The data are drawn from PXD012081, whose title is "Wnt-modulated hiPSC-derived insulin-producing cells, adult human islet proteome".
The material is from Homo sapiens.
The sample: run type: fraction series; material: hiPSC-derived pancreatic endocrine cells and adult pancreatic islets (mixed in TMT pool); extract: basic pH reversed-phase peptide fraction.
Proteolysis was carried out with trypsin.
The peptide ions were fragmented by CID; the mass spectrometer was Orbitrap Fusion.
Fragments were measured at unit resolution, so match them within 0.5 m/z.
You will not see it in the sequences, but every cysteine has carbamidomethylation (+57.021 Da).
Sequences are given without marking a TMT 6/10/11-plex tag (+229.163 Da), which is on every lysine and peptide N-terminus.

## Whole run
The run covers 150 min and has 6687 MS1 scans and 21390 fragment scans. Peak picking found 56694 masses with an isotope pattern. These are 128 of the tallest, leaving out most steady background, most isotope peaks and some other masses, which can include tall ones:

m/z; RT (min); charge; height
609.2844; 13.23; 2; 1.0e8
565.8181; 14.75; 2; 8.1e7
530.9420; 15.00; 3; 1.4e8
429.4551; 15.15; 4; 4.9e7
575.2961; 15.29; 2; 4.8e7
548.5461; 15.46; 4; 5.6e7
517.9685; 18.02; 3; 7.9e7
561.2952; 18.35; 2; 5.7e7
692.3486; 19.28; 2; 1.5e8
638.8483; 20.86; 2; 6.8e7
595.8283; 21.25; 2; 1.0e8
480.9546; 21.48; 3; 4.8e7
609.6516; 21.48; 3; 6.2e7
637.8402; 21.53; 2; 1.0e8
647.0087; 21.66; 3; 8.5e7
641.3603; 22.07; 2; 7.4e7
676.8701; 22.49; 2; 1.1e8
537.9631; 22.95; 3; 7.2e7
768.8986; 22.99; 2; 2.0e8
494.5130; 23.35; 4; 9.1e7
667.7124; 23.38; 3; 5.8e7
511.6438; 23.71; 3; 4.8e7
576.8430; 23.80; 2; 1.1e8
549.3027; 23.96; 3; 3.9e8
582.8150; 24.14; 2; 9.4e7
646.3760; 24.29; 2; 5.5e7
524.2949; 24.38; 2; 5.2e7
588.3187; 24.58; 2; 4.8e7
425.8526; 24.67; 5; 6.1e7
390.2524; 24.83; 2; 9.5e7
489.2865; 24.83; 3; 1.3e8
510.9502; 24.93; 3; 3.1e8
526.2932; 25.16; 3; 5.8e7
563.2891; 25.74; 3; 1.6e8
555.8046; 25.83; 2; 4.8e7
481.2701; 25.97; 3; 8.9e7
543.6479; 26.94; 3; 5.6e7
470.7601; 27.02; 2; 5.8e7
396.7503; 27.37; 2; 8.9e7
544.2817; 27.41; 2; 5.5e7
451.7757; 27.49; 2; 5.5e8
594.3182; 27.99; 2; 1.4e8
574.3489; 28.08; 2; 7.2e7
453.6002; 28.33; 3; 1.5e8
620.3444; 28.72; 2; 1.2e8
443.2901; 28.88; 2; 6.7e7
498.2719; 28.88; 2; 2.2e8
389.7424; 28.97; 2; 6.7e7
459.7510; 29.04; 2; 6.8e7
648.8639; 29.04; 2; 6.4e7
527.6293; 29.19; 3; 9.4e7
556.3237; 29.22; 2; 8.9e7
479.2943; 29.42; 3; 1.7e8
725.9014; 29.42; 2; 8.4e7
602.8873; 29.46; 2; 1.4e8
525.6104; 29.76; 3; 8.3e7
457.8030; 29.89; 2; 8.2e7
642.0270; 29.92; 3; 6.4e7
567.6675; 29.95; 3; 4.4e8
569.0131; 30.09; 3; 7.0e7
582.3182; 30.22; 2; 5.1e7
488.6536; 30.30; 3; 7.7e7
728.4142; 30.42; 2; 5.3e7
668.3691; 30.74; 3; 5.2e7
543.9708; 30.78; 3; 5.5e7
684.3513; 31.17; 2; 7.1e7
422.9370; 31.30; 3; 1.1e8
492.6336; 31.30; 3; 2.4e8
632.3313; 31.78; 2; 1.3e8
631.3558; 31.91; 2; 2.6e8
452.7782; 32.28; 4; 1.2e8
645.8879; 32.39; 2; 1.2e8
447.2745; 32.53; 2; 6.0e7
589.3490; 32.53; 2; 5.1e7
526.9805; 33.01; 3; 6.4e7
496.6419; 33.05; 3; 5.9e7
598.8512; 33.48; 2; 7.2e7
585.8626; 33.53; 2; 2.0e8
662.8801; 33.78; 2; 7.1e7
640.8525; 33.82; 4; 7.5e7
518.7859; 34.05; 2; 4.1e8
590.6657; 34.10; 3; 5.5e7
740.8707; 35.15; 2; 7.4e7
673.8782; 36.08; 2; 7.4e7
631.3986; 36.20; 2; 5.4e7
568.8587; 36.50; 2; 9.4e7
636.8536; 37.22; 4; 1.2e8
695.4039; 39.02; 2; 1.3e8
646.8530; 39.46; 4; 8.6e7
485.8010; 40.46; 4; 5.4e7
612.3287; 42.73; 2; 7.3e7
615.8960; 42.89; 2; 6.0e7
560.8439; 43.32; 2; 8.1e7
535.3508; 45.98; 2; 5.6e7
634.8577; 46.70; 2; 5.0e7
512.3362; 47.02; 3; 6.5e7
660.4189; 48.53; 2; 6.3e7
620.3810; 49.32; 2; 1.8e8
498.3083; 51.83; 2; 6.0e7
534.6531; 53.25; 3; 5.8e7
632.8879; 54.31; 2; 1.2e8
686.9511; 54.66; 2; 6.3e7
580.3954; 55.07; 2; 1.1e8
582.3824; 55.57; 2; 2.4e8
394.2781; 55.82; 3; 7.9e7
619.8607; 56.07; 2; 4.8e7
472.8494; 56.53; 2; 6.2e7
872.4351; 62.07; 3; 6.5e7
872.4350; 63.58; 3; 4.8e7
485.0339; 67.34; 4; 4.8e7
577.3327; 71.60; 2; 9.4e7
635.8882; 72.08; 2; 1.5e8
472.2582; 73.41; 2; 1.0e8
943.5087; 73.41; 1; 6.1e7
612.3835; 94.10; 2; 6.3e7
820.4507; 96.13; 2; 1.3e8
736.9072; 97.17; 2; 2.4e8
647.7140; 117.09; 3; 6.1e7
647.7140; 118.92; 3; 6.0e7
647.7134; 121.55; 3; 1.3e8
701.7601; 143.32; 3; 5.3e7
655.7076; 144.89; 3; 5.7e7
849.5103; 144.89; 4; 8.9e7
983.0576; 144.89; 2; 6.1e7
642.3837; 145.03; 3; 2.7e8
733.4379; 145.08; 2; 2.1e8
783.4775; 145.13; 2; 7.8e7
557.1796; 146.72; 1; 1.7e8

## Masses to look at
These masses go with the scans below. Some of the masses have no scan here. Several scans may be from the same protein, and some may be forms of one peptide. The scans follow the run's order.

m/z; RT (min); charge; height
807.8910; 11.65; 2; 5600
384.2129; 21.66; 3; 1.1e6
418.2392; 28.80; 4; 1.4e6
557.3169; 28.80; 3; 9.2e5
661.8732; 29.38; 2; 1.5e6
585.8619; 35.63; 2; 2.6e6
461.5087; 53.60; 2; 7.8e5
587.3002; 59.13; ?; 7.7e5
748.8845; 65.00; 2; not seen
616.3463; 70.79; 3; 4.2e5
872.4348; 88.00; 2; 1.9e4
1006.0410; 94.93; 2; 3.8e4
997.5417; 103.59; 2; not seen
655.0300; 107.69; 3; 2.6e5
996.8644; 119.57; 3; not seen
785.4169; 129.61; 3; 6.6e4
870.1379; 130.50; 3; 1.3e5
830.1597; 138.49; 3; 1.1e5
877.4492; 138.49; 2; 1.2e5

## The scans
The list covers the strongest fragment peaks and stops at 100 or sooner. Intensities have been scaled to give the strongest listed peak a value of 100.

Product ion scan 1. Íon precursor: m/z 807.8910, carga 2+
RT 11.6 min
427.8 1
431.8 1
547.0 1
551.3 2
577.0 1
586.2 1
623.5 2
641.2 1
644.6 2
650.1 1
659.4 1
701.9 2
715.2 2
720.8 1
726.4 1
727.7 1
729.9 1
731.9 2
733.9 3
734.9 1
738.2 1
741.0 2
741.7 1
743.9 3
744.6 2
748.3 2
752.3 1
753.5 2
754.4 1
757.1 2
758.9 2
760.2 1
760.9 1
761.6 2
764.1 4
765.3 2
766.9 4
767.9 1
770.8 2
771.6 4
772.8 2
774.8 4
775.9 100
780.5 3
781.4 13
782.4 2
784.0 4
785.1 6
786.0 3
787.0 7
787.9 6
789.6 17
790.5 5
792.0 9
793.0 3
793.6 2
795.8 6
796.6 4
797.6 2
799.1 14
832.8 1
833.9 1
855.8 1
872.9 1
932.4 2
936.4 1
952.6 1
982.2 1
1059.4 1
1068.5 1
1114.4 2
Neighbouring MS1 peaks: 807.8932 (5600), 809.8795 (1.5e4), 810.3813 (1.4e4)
Match: TGYSM(ox)VQENGQR
Match confidence: 60%
From: RNA-binding protein 47 (RBM47, A0AV96), if the peptide is right
Fragment matches: p-18^2 = 799.1

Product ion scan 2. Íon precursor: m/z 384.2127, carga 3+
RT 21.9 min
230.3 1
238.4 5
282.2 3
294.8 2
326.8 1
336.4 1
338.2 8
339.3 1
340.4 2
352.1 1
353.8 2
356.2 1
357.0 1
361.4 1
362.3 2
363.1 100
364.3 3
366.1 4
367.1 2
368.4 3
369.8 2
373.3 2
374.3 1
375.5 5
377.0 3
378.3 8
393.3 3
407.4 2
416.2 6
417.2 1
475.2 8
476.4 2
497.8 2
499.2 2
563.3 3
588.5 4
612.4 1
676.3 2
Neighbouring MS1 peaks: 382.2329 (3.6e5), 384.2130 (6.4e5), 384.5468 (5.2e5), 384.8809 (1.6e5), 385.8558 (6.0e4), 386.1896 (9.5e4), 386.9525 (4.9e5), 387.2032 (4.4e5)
Match: SVM(ox)LHYR
Match confidence: 99%
From: Seipin (BSCL2, Q96G97)
Fragment matches: y2 = 338.2, y3 = 475.2, b2 = 416.2, y3^2 = 238.4, y4 = 588.5, b3 = 563.3, y5^2 = 368.4, y3 13C = 476.4, b2 13C = 417.2

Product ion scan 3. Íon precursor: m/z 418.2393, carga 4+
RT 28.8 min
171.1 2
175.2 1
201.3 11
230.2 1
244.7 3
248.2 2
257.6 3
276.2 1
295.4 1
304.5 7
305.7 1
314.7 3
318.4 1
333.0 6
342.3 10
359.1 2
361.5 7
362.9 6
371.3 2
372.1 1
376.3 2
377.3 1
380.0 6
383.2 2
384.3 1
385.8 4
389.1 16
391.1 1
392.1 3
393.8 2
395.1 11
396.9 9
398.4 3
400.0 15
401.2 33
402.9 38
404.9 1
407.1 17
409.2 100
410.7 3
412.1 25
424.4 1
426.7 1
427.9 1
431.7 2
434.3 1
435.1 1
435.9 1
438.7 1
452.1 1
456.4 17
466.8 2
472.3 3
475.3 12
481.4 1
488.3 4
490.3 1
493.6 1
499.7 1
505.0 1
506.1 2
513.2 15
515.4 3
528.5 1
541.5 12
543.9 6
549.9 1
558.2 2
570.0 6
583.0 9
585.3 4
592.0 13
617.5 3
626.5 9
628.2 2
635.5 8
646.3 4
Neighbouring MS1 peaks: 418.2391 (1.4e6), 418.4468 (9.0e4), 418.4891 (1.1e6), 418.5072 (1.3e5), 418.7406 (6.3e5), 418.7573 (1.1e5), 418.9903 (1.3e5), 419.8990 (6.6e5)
Match: FRQHLLGTSPER
Match confidence: 99%
From: Protein THEM6 (THEM6, Q8WUY1)
Fragment matches: y3 = 401.2, b5^2 or b10^3 = 456.4, b6^2 = 513.2, b4^2 = 400.0, b8^2 = 592.0, b7^2 = 541.5, y3^2 = 201.3, b8^3 = 395.1, b6^3 = 342.3, b8-18^2 = 583.0, b9-18^2 = 626.5, b9^2 = 635.5, y4 = 488.3, y6 = 646.3, b2-18 = 515.4

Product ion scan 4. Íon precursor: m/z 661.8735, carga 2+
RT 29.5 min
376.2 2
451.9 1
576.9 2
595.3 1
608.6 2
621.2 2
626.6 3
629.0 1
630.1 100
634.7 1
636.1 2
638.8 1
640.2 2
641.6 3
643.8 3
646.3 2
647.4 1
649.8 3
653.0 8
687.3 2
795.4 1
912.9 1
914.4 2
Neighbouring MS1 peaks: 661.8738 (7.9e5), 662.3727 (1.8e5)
Match: DNVEM(ox)IK
Match confidence: 90%
From: 85/88 kDa calcium-independent phospholipase A2 (PLA2G6, O60733) (or a close relative)
Fragment matches: p-18^2 = 653.0

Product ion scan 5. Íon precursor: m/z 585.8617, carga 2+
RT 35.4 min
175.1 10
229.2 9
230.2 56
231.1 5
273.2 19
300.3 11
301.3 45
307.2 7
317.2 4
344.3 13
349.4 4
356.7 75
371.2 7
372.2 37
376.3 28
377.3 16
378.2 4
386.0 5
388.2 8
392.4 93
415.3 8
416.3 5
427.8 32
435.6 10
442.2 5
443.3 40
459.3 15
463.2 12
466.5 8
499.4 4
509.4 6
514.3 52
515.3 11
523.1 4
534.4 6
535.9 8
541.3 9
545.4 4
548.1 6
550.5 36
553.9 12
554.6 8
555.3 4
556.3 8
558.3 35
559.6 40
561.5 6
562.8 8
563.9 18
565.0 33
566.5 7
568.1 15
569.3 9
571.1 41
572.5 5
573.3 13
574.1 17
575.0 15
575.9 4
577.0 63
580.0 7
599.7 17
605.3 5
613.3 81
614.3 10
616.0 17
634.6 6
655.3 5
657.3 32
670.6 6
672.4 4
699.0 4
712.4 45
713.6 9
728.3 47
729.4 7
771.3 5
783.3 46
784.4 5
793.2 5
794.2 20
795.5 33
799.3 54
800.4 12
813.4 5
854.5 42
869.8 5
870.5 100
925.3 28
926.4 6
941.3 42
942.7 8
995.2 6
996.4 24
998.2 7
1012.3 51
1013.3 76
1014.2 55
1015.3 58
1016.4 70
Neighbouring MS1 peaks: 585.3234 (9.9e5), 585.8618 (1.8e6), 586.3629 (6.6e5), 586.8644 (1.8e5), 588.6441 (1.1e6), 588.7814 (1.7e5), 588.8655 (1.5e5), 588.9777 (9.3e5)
Match: AAAAVVAAAAR
Match confidence: 99%
From: Pseudouridylate synthase TRUB1 (TRUB1, Q8WWH5)
Fragment matches: y10 = 870.5, b5 = 613.3, p-18^2 = 577.0, y5^2 = 230.2, y9 = 799.3, b4 = 514.3, y8 = 728.3, b7 = 783.3, b6 = 712.4, b1 = 301.3, b8 = 854.5, b3 = 443.3, b2 = 372.2, y6 = 558.3, y7 = 657.3, a1 = 273.2, y5 = 459.3, a2 = 344.3, y9 13C = 800.4, b4 13C = 515.3, b5 13C = 614.3, y1 = 175.1, y2-17 = 229.2, y6-17 = 541.3, a3 = 415.3, y4 = 388.2, y4-17 = 371.2, y8 13C = 729.4, b7 13C = 784.4, y5-17 = 442.2, y3 = 317.2

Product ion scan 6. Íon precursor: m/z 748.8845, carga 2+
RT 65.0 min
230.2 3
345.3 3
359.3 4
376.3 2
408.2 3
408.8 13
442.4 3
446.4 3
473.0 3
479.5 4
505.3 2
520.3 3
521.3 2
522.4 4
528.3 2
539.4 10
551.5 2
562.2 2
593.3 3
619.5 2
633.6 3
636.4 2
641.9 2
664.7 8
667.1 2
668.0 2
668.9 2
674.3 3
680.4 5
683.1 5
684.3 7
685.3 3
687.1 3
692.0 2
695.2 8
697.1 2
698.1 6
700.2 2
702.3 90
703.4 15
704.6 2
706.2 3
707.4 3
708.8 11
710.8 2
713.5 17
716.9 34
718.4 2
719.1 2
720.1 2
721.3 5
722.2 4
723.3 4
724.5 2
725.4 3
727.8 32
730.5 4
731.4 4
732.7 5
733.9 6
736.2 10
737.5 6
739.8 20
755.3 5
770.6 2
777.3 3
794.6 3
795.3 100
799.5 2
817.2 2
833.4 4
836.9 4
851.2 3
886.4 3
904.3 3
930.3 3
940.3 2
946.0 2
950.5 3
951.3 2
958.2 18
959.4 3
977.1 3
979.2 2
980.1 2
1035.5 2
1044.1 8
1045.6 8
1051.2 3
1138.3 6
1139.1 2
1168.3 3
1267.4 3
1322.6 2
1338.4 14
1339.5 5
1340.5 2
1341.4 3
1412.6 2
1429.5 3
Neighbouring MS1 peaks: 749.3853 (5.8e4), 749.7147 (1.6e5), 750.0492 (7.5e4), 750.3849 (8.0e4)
Match: ESFSDYPPLGR
Match confidence: 99%
From: Elongation factor 1-alpha 1 (EEF1A1, P68104) (or a close relative)
Fragment matches: b5 = 795.3, y6 = 702.3, p-18^2 = 739.8, b6 = 958.2, y6 13C = 703.4, y5 = 539.4, b4 = 680.4, b1 = 359.3, b2 = 446.4, b5-18 = 777.3, b6 13C = 959.4, y8 = 904.3, b3 = 593.3, y3 = 345.3, y4 = 442.4, y8-18 = 886.4, b10 = 1322.6, b6-18 = 940.3

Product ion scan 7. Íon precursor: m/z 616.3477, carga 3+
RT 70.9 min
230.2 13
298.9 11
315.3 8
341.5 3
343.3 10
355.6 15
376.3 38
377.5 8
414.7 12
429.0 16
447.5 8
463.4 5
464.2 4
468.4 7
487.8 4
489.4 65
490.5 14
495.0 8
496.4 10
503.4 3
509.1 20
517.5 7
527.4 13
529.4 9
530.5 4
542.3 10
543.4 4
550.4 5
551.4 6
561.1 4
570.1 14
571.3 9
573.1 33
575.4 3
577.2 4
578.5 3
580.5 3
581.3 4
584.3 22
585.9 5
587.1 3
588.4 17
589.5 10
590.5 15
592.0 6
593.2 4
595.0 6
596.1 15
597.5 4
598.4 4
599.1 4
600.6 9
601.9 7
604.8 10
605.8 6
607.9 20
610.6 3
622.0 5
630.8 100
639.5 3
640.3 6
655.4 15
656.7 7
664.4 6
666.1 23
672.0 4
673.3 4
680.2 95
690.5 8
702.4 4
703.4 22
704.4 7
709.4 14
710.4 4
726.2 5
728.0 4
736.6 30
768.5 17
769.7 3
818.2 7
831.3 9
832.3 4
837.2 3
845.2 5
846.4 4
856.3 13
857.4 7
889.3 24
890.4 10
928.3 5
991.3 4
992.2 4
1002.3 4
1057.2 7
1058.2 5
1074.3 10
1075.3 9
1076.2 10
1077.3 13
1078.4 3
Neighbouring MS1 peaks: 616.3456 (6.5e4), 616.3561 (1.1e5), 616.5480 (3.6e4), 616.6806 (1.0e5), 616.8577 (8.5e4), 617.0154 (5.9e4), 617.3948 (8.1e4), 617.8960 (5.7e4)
Match: THQLFCQDVLK
Match confidence: 99%
From: UDP-glucose:glycoprotein glucosyltransferase 2 (UGGT2, Q9NYU1)
Fragment matches: b8^2 = 630.8, b9^2 = 680.2, y2 = 489.4, y1 = 376.3, b7^2 = 573.1, b10^2 = 736.6, y4 = 703.4, b6^2 = 509.1, y3 = 588.4, b5^2 = 429.0, b3 = 596.1, b4 = 709.4, y2 13C = 490.5, y7^2 = 570.1, b5 = 856.3, b3^2 = 298.9, y6^2 = 496.4, y5 = 831.3, y9^2 = 690.5, y1 13C = 377.5, b2 = 468.4, y4 13C = 704.4, b5 13C = 857.4, y5 13C = 832.3, b4 13C = 710.4

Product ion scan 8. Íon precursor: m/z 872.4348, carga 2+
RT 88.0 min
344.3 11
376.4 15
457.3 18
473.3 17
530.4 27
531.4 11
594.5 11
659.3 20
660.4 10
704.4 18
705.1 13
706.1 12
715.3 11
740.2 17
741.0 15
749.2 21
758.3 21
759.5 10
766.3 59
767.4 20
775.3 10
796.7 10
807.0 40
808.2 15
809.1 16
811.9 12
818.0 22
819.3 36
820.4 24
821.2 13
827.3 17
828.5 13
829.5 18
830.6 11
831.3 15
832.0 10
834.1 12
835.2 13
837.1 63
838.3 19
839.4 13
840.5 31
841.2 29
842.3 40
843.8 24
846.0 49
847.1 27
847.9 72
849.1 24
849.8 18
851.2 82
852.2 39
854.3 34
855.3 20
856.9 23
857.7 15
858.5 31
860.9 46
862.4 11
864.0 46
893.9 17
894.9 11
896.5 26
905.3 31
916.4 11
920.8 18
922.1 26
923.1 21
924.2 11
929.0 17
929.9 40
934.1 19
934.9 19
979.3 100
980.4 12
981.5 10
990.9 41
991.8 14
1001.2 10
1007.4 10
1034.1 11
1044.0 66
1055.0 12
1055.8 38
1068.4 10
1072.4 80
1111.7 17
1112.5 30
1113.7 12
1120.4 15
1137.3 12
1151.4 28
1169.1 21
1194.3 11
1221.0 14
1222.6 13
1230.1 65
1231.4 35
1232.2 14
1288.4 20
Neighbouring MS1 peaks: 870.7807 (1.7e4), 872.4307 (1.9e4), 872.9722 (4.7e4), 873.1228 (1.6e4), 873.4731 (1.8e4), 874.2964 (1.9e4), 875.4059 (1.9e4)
Match: not identified

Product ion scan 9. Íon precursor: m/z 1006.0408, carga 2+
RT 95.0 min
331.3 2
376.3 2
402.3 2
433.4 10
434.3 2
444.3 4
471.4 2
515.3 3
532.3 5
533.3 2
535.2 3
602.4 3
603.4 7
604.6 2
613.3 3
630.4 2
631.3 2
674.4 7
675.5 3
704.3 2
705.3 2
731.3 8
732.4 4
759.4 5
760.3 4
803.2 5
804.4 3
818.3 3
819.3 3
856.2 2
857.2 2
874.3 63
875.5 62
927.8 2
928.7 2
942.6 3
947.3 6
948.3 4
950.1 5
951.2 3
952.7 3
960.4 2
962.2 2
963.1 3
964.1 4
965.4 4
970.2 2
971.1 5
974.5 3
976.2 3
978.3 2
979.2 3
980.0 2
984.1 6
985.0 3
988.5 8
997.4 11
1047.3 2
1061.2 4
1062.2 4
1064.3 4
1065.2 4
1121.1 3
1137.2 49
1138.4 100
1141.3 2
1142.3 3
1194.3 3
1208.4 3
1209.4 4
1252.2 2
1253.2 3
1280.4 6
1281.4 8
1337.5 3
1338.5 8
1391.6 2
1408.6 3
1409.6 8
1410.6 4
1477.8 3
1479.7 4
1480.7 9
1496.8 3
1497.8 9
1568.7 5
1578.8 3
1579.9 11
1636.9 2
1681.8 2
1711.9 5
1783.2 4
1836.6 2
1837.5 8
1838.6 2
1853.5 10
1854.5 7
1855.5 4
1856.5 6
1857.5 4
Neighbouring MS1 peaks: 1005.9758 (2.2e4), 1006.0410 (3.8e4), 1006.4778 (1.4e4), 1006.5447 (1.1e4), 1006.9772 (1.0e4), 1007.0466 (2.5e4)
Match: ATLSESENFEAAVGK
Match confidence: 90%
From: N-acylethanolamine-hydrolyzing acid amidase (NAAA, Q02083)
Fragment matches: y2 = 433.4, y11 = 1409.6, b5 = 731.3, y4 = 603.4, y5 = 674.4, y10 = 1280.4, b7 = 947.3, y3 = 532.3, b5 13C = 732.4, b7 13C = 948.3, y11 13C = 1410.6, b13 = 1578.8, b9 = 1208.4, b10 = 1337.5, b4 = 602.4, b11 = 1408.6, b6 = 818.3, y5 13C = 675.5, b2 = 402.3, y1 = 376.3, y3 13C = 533.3, y4 13C = 604.6, y2 13C = 434.3

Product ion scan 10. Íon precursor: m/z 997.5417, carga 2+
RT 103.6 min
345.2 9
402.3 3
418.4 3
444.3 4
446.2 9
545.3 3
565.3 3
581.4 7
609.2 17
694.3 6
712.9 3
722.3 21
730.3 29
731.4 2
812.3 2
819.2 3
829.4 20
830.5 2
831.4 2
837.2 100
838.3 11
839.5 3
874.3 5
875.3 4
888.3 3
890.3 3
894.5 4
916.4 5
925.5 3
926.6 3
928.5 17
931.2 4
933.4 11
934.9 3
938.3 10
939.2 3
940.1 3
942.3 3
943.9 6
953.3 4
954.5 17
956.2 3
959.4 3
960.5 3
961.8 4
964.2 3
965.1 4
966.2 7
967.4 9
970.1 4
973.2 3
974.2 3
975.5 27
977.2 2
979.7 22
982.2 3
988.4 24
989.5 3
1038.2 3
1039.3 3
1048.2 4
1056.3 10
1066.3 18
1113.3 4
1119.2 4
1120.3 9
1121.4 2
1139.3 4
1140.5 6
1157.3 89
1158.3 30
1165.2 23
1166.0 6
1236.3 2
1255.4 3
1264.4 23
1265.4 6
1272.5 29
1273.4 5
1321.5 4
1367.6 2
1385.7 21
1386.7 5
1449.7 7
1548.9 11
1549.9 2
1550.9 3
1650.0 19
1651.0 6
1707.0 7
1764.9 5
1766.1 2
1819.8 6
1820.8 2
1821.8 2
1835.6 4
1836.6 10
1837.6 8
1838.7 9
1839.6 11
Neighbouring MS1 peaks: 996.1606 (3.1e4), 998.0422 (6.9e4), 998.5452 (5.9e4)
Match: DTYLDTQVVGQTGVIR
Match confidence: 99%
From: Transcription elongation factor SPT5 (SUPT5H, O00267)
Fragment matches: b5 = 837.2, y11 = 1157.3, y11 13C = 1158.3, y7 = 730.3, y12 = 1272.5, p-18^2 = 988.4, b8 = 1165.2, b9 = 1264.4, b4 = 722.3, y13 = 1385.7, y8 = 829.4, y15 = 1650.0, b7 = 1066.3, b3 = 609.2, y9 = 928.5, b5 13C = 838.3, y14 = 1548.9, y10 = 1056.3, b6 = 938.3, b1 = 345.2, b2 = 446.2, b11 = 1449.7, b9 13C = 1265.4, b15 = 1819.8, y15 13C = 1651.0, y11-17 = 1140.5, a4 = 694.3, y13 13C = 1386.7, y12 13C = 1273.4, b10 = 1321.5, y4 = 444.3, b5-18 = 819.2, b6 13C = 939.2, y5 = 545.3, b15 13C = 1820.8, y14 13C = 1549.9, y7 13C = 731.4, y8-17 = 812.3, y13-18 = 1367.6, y8 13C = 830.5

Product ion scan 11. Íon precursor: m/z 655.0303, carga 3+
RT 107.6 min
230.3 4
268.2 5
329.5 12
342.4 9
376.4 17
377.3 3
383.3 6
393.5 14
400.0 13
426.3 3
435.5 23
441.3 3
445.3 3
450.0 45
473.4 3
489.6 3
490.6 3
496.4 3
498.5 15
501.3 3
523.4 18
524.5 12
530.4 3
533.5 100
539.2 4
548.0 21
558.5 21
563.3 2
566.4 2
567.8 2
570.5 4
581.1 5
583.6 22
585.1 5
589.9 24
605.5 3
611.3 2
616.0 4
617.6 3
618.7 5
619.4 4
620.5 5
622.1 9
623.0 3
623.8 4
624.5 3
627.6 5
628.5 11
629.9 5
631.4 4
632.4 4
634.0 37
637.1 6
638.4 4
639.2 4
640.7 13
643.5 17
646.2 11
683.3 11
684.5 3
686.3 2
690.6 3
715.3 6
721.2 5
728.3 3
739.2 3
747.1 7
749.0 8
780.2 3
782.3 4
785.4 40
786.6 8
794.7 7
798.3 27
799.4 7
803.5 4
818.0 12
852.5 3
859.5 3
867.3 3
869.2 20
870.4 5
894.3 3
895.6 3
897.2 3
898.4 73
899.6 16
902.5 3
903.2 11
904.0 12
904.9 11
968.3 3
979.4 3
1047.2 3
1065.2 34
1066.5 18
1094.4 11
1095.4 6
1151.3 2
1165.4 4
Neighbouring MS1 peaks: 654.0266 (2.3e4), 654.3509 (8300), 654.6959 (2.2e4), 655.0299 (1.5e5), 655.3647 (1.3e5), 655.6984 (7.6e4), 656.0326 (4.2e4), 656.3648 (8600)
Match: SQLVQLPVADCM(ox)K
Match confidence: 99%
From: Semaphorin-4C (SEMA4C, Q9C0C4)
Fragment matches: y7^2 = 533.5, b6 = 898.4, b6^2 = 450.0, b5 = 785.4, y7 = 1065.2, y4 = 798.3, y8^2 = 589.9, y5^2 = 435.5, b9^2 = 583.6, b8^2 = 548.0, y5 = 869.2, y2 = 523.4, y1 = 376.4, b6 13C = 899.6, b7^2 = 498.5, b10^2 = 640.7, y4^2 = 400.0, y3 = 683.3, y3^2 = 342.4, b5 13C = 786.6, y4 13C = 799.4, y6 = 968.3, y1 13C = 377.3, y3 13C = 684.5

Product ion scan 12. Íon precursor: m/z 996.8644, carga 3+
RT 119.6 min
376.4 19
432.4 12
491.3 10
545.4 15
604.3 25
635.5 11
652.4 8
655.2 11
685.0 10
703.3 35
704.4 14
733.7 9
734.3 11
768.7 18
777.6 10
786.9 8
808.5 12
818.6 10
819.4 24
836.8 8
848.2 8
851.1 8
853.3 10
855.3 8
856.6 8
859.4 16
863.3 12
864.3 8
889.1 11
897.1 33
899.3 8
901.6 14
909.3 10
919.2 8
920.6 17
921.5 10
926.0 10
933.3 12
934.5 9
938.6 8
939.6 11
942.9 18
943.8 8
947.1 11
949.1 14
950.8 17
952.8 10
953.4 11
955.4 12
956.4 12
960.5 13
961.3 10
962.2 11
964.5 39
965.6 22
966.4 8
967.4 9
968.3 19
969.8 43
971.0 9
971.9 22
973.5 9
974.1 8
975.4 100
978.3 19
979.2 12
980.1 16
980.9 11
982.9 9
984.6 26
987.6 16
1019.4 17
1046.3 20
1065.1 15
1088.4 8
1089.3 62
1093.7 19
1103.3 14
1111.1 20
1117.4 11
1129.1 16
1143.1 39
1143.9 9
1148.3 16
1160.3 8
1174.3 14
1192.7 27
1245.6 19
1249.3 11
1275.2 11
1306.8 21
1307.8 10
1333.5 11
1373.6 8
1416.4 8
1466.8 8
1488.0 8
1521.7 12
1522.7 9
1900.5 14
Match: EKM(ox)FVEEVSTGQECGVVLDK picked at isotope +1
Match confidence: 99%
From: Alanine--tRNA ligase, cytoplasmic (AARS1, P49588)
Fragment matches: b16^2 = 1143.1, y4 = 703.3, b17^2 = 1192.7, y3 = 604.3, b15^2 = 1093.7, y1 = 376.4, b12^2 = 920.6, y7 = 1019.4, y6 = 859.4, b14^2 = 1065.1, y4 13C = 704.4, y12 = 1521.7, b3^2 = 432.4, y10 = 1333.5, b18^2 = 1249.3, b9^2 = 777.6, y2 = 491.3, y12 13C = 1522.7, b11^2 = 856.6, b8 = 1466.8

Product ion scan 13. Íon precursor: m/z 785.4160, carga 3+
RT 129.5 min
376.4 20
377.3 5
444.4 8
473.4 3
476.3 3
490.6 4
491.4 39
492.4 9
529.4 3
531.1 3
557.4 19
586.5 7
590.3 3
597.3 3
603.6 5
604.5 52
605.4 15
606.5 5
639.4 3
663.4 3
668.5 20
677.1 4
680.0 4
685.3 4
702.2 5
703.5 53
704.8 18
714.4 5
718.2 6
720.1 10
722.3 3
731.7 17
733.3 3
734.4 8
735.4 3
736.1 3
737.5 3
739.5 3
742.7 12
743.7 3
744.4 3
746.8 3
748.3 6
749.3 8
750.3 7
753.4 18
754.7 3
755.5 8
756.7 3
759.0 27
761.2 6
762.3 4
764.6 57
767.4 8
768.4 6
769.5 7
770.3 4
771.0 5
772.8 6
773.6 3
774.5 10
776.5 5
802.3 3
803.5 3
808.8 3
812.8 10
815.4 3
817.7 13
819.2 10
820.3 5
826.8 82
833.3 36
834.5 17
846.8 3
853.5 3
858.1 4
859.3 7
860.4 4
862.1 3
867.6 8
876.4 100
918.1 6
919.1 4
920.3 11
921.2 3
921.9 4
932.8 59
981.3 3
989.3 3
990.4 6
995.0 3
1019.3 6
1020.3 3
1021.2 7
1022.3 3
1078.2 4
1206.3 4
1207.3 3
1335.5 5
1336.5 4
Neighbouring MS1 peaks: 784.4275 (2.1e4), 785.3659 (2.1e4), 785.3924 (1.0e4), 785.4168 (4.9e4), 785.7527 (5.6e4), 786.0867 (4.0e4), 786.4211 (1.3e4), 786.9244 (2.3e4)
Match: FVEEVSTGQECGVVLDK
Match confidence: 99%
From: Alanine--tRNA ligase, cytoplasmic (AARS1, P49588)
Fragment matches: b14^2 = 876.4, b13^2 = 826.8, b15^2 = 932.8, y4 = 703.5, y3 = 604.5, y2 = 491.4, b5 = 833.3, y1 = 376.4, b10^2 = 668.5, b13-18^2 = 817.7, y2 13C = 492.4, b4 = 734.4, b2 = 476.3, y2-18 = 473.4, b4 13C = 735.4

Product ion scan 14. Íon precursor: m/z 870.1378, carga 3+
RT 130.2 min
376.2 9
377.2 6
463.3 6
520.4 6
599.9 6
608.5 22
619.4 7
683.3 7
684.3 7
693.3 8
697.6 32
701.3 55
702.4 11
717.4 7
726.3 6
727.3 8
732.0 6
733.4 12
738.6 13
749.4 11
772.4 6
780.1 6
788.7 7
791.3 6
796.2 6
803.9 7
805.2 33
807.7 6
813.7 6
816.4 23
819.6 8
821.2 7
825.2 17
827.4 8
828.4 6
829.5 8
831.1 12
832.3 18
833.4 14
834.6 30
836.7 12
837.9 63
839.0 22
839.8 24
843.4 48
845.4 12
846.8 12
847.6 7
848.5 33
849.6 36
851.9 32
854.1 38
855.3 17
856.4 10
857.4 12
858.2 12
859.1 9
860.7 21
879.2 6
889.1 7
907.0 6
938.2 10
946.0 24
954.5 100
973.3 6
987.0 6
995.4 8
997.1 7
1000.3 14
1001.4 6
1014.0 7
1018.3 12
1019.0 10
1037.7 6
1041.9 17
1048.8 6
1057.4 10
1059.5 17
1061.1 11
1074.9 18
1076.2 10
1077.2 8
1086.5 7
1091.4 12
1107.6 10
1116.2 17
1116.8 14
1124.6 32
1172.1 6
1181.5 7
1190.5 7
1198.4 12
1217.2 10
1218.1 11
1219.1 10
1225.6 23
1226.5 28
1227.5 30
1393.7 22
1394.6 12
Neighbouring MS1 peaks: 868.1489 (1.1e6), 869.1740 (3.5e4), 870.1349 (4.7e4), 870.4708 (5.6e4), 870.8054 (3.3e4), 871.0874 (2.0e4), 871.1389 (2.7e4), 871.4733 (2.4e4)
Match: FNQNVNLRPPAQPSDQLVWR
Match confidence: 99%
From: 85/88 kDa calcium-independent phospholipase A2 (PLA2G6, O60733)
Fragment matches: b15^2 = 954.5, y5 = 701.3, b12^2 = 805.2, b18^2 = 1124.6, y12^2 = 697.6, y6 = 816.4, y12 = 1393.7, b8^2 = 608.5, b17^2 = 1074.9, b5 or y14^2 = 832.3, b7 or y18^2 = 1059.5, y19^2 = 1116.8, b4 = 733.4, y12 13C = 1394.6, y5 13C = 702.4, b19^2 = 1218.1, b16^2 = 1019.0, y17^2 = 995.4, y5-17 = 684.3, y15^2 = 889.1, b3 = 619.4, y5-18 = 683.3, a2 = 463.3

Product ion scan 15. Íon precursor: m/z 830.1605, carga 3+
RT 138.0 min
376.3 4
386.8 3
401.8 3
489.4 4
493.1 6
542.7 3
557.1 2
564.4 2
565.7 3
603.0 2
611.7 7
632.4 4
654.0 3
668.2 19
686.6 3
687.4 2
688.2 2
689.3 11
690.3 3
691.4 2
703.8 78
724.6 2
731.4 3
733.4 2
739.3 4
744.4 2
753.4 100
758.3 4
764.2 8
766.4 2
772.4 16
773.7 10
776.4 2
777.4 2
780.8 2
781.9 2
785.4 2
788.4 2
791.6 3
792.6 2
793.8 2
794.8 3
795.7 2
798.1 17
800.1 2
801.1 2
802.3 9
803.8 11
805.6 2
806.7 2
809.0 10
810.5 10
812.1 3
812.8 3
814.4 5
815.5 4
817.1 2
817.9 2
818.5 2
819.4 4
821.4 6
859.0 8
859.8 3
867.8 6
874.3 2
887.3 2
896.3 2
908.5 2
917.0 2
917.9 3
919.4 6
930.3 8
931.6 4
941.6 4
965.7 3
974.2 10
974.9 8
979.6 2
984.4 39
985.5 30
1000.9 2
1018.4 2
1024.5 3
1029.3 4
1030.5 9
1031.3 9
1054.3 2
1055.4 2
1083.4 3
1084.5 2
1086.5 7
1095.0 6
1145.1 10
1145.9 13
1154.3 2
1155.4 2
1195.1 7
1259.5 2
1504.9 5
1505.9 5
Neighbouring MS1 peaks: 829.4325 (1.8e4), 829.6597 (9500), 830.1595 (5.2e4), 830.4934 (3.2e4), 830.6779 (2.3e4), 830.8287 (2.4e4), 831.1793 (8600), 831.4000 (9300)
Match: KSEAPSYIAVPDPSVLK
Match confidence: 99%
From: Sex comb on midleg-like protein 2 (SCML2, Q9UQR0)
Fragment matches: b10^2 = 753.4, b9^2 = 703.8, y7 = 984.4, y7 13C = 985.5, b8^2 = 668.2, y5 = 772.4, a6 = 1030.5, b12^2 = 859.0, b10 = 1504.9, b10 13C = 1505.9, y2 = 489.4, y1 = 376.3

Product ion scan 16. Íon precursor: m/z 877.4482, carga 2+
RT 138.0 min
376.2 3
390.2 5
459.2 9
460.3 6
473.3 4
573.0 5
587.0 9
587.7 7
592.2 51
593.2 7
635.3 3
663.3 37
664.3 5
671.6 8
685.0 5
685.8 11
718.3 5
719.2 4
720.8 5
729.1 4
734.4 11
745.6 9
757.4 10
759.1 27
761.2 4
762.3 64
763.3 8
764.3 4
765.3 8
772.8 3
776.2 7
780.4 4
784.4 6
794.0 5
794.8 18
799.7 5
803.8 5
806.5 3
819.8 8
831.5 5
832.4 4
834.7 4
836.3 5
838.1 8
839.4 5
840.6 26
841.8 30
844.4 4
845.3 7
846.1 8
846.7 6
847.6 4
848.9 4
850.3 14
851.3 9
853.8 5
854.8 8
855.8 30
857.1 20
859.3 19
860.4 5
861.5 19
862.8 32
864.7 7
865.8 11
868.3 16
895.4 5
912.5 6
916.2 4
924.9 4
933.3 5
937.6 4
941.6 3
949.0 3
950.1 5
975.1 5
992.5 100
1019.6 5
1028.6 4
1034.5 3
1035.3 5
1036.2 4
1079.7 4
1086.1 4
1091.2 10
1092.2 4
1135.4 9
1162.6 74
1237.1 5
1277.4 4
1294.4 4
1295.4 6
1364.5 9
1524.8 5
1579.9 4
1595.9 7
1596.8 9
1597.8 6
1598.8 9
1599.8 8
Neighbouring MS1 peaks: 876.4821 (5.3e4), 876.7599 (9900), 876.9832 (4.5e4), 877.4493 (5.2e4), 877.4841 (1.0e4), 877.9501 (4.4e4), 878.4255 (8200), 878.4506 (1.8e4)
Match: CSDAVPGGLFGFAAR
Match confidence: 99%
From: Gem-associated protein 5 (GEMIN5, Q8TEQ6)
Fragment matches: y10 = 992.5, y12 = 1162.6, b5 = 762.3, b3 = 592.2, b4 = 663.3, b6 = 859.3, p-18^2 = 868.3, a5 = 734.4, b2-18 = 459.2, y14 = 1364.5, b5 13C = 763.3, b3 13C = 593.2, b4 13C = 664.3, b1 = 390.2, b6 13C = 860.4, y9 = 895.4, b14 = 1579.9, a4 = 635.3

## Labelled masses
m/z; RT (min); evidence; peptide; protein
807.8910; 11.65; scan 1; TGYSM(ox)VQENGQR (uncertain); RBM47, if the peptide is right
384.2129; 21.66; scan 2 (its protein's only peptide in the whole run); SVM(ox)LHYR; BSCL2 (rests on one peptide)
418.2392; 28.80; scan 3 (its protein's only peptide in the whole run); FRQHLLGTSPER; THEM6 (rests on one peptide)
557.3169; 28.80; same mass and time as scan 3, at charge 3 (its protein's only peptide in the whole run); FRQHLLGTSPER; THEM6 (rests on one peptide)
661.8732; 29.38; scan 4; DNVEM(ox)IK; PLA2G6 (or a close relative)
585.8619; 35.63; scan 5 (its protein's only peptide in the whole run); AAAAVVAAAAR; TRUB1 (rests on one peptide)
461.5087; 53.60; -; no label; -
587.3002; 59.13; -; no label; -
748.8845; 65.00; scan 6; ESFSDYPPLGR; EEF1A1 (or a close relative)
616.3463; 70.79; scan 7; THQLFCQDVLK; UGGT2
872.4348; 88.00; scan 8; no label; -
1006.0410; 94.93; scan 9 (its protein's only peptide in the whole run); ATLSESENFEAAVGK; NAAA (rests on one peptide)
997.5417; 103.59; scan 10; DTYLDTQVVGQTGVIR; SUPT5H
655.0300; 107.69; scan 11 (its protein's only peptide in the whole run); SQLVQLPVADCM(ox)K; SEMA4C (rests on one peptide)
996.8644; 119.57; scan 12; EKM(ox)FVEEVSTGQECGVVLDK picked at isotope +1; AARS1
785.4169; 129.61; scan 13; FVEEVSTGQECGVVLDK; AARS1
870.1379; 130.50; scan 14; FNQNVNLRPPAQPSDQLVWR; PLA2G6
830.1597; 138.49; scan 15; KSEAPSYIAVPDPSVLK; SCML2
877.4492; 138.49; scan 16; CSDAVPGGLFGFAAR; GEMIN5

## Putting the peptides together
- Scans 4 and 14: 2 peptides of 85/88 kDa calcium-independent phospholipase A2 (PLA2G6, O60733). These scans cover residues 361-367 and 613-632 of its 806 residues. 1 of the peptides could also come from a close relative.
- Scans 12 and 13: 2 peptides of Alanine--tRNA ligase, cytoplasmic (AARS1, P49588). These scans cover residues 512-531 of its 968 residues.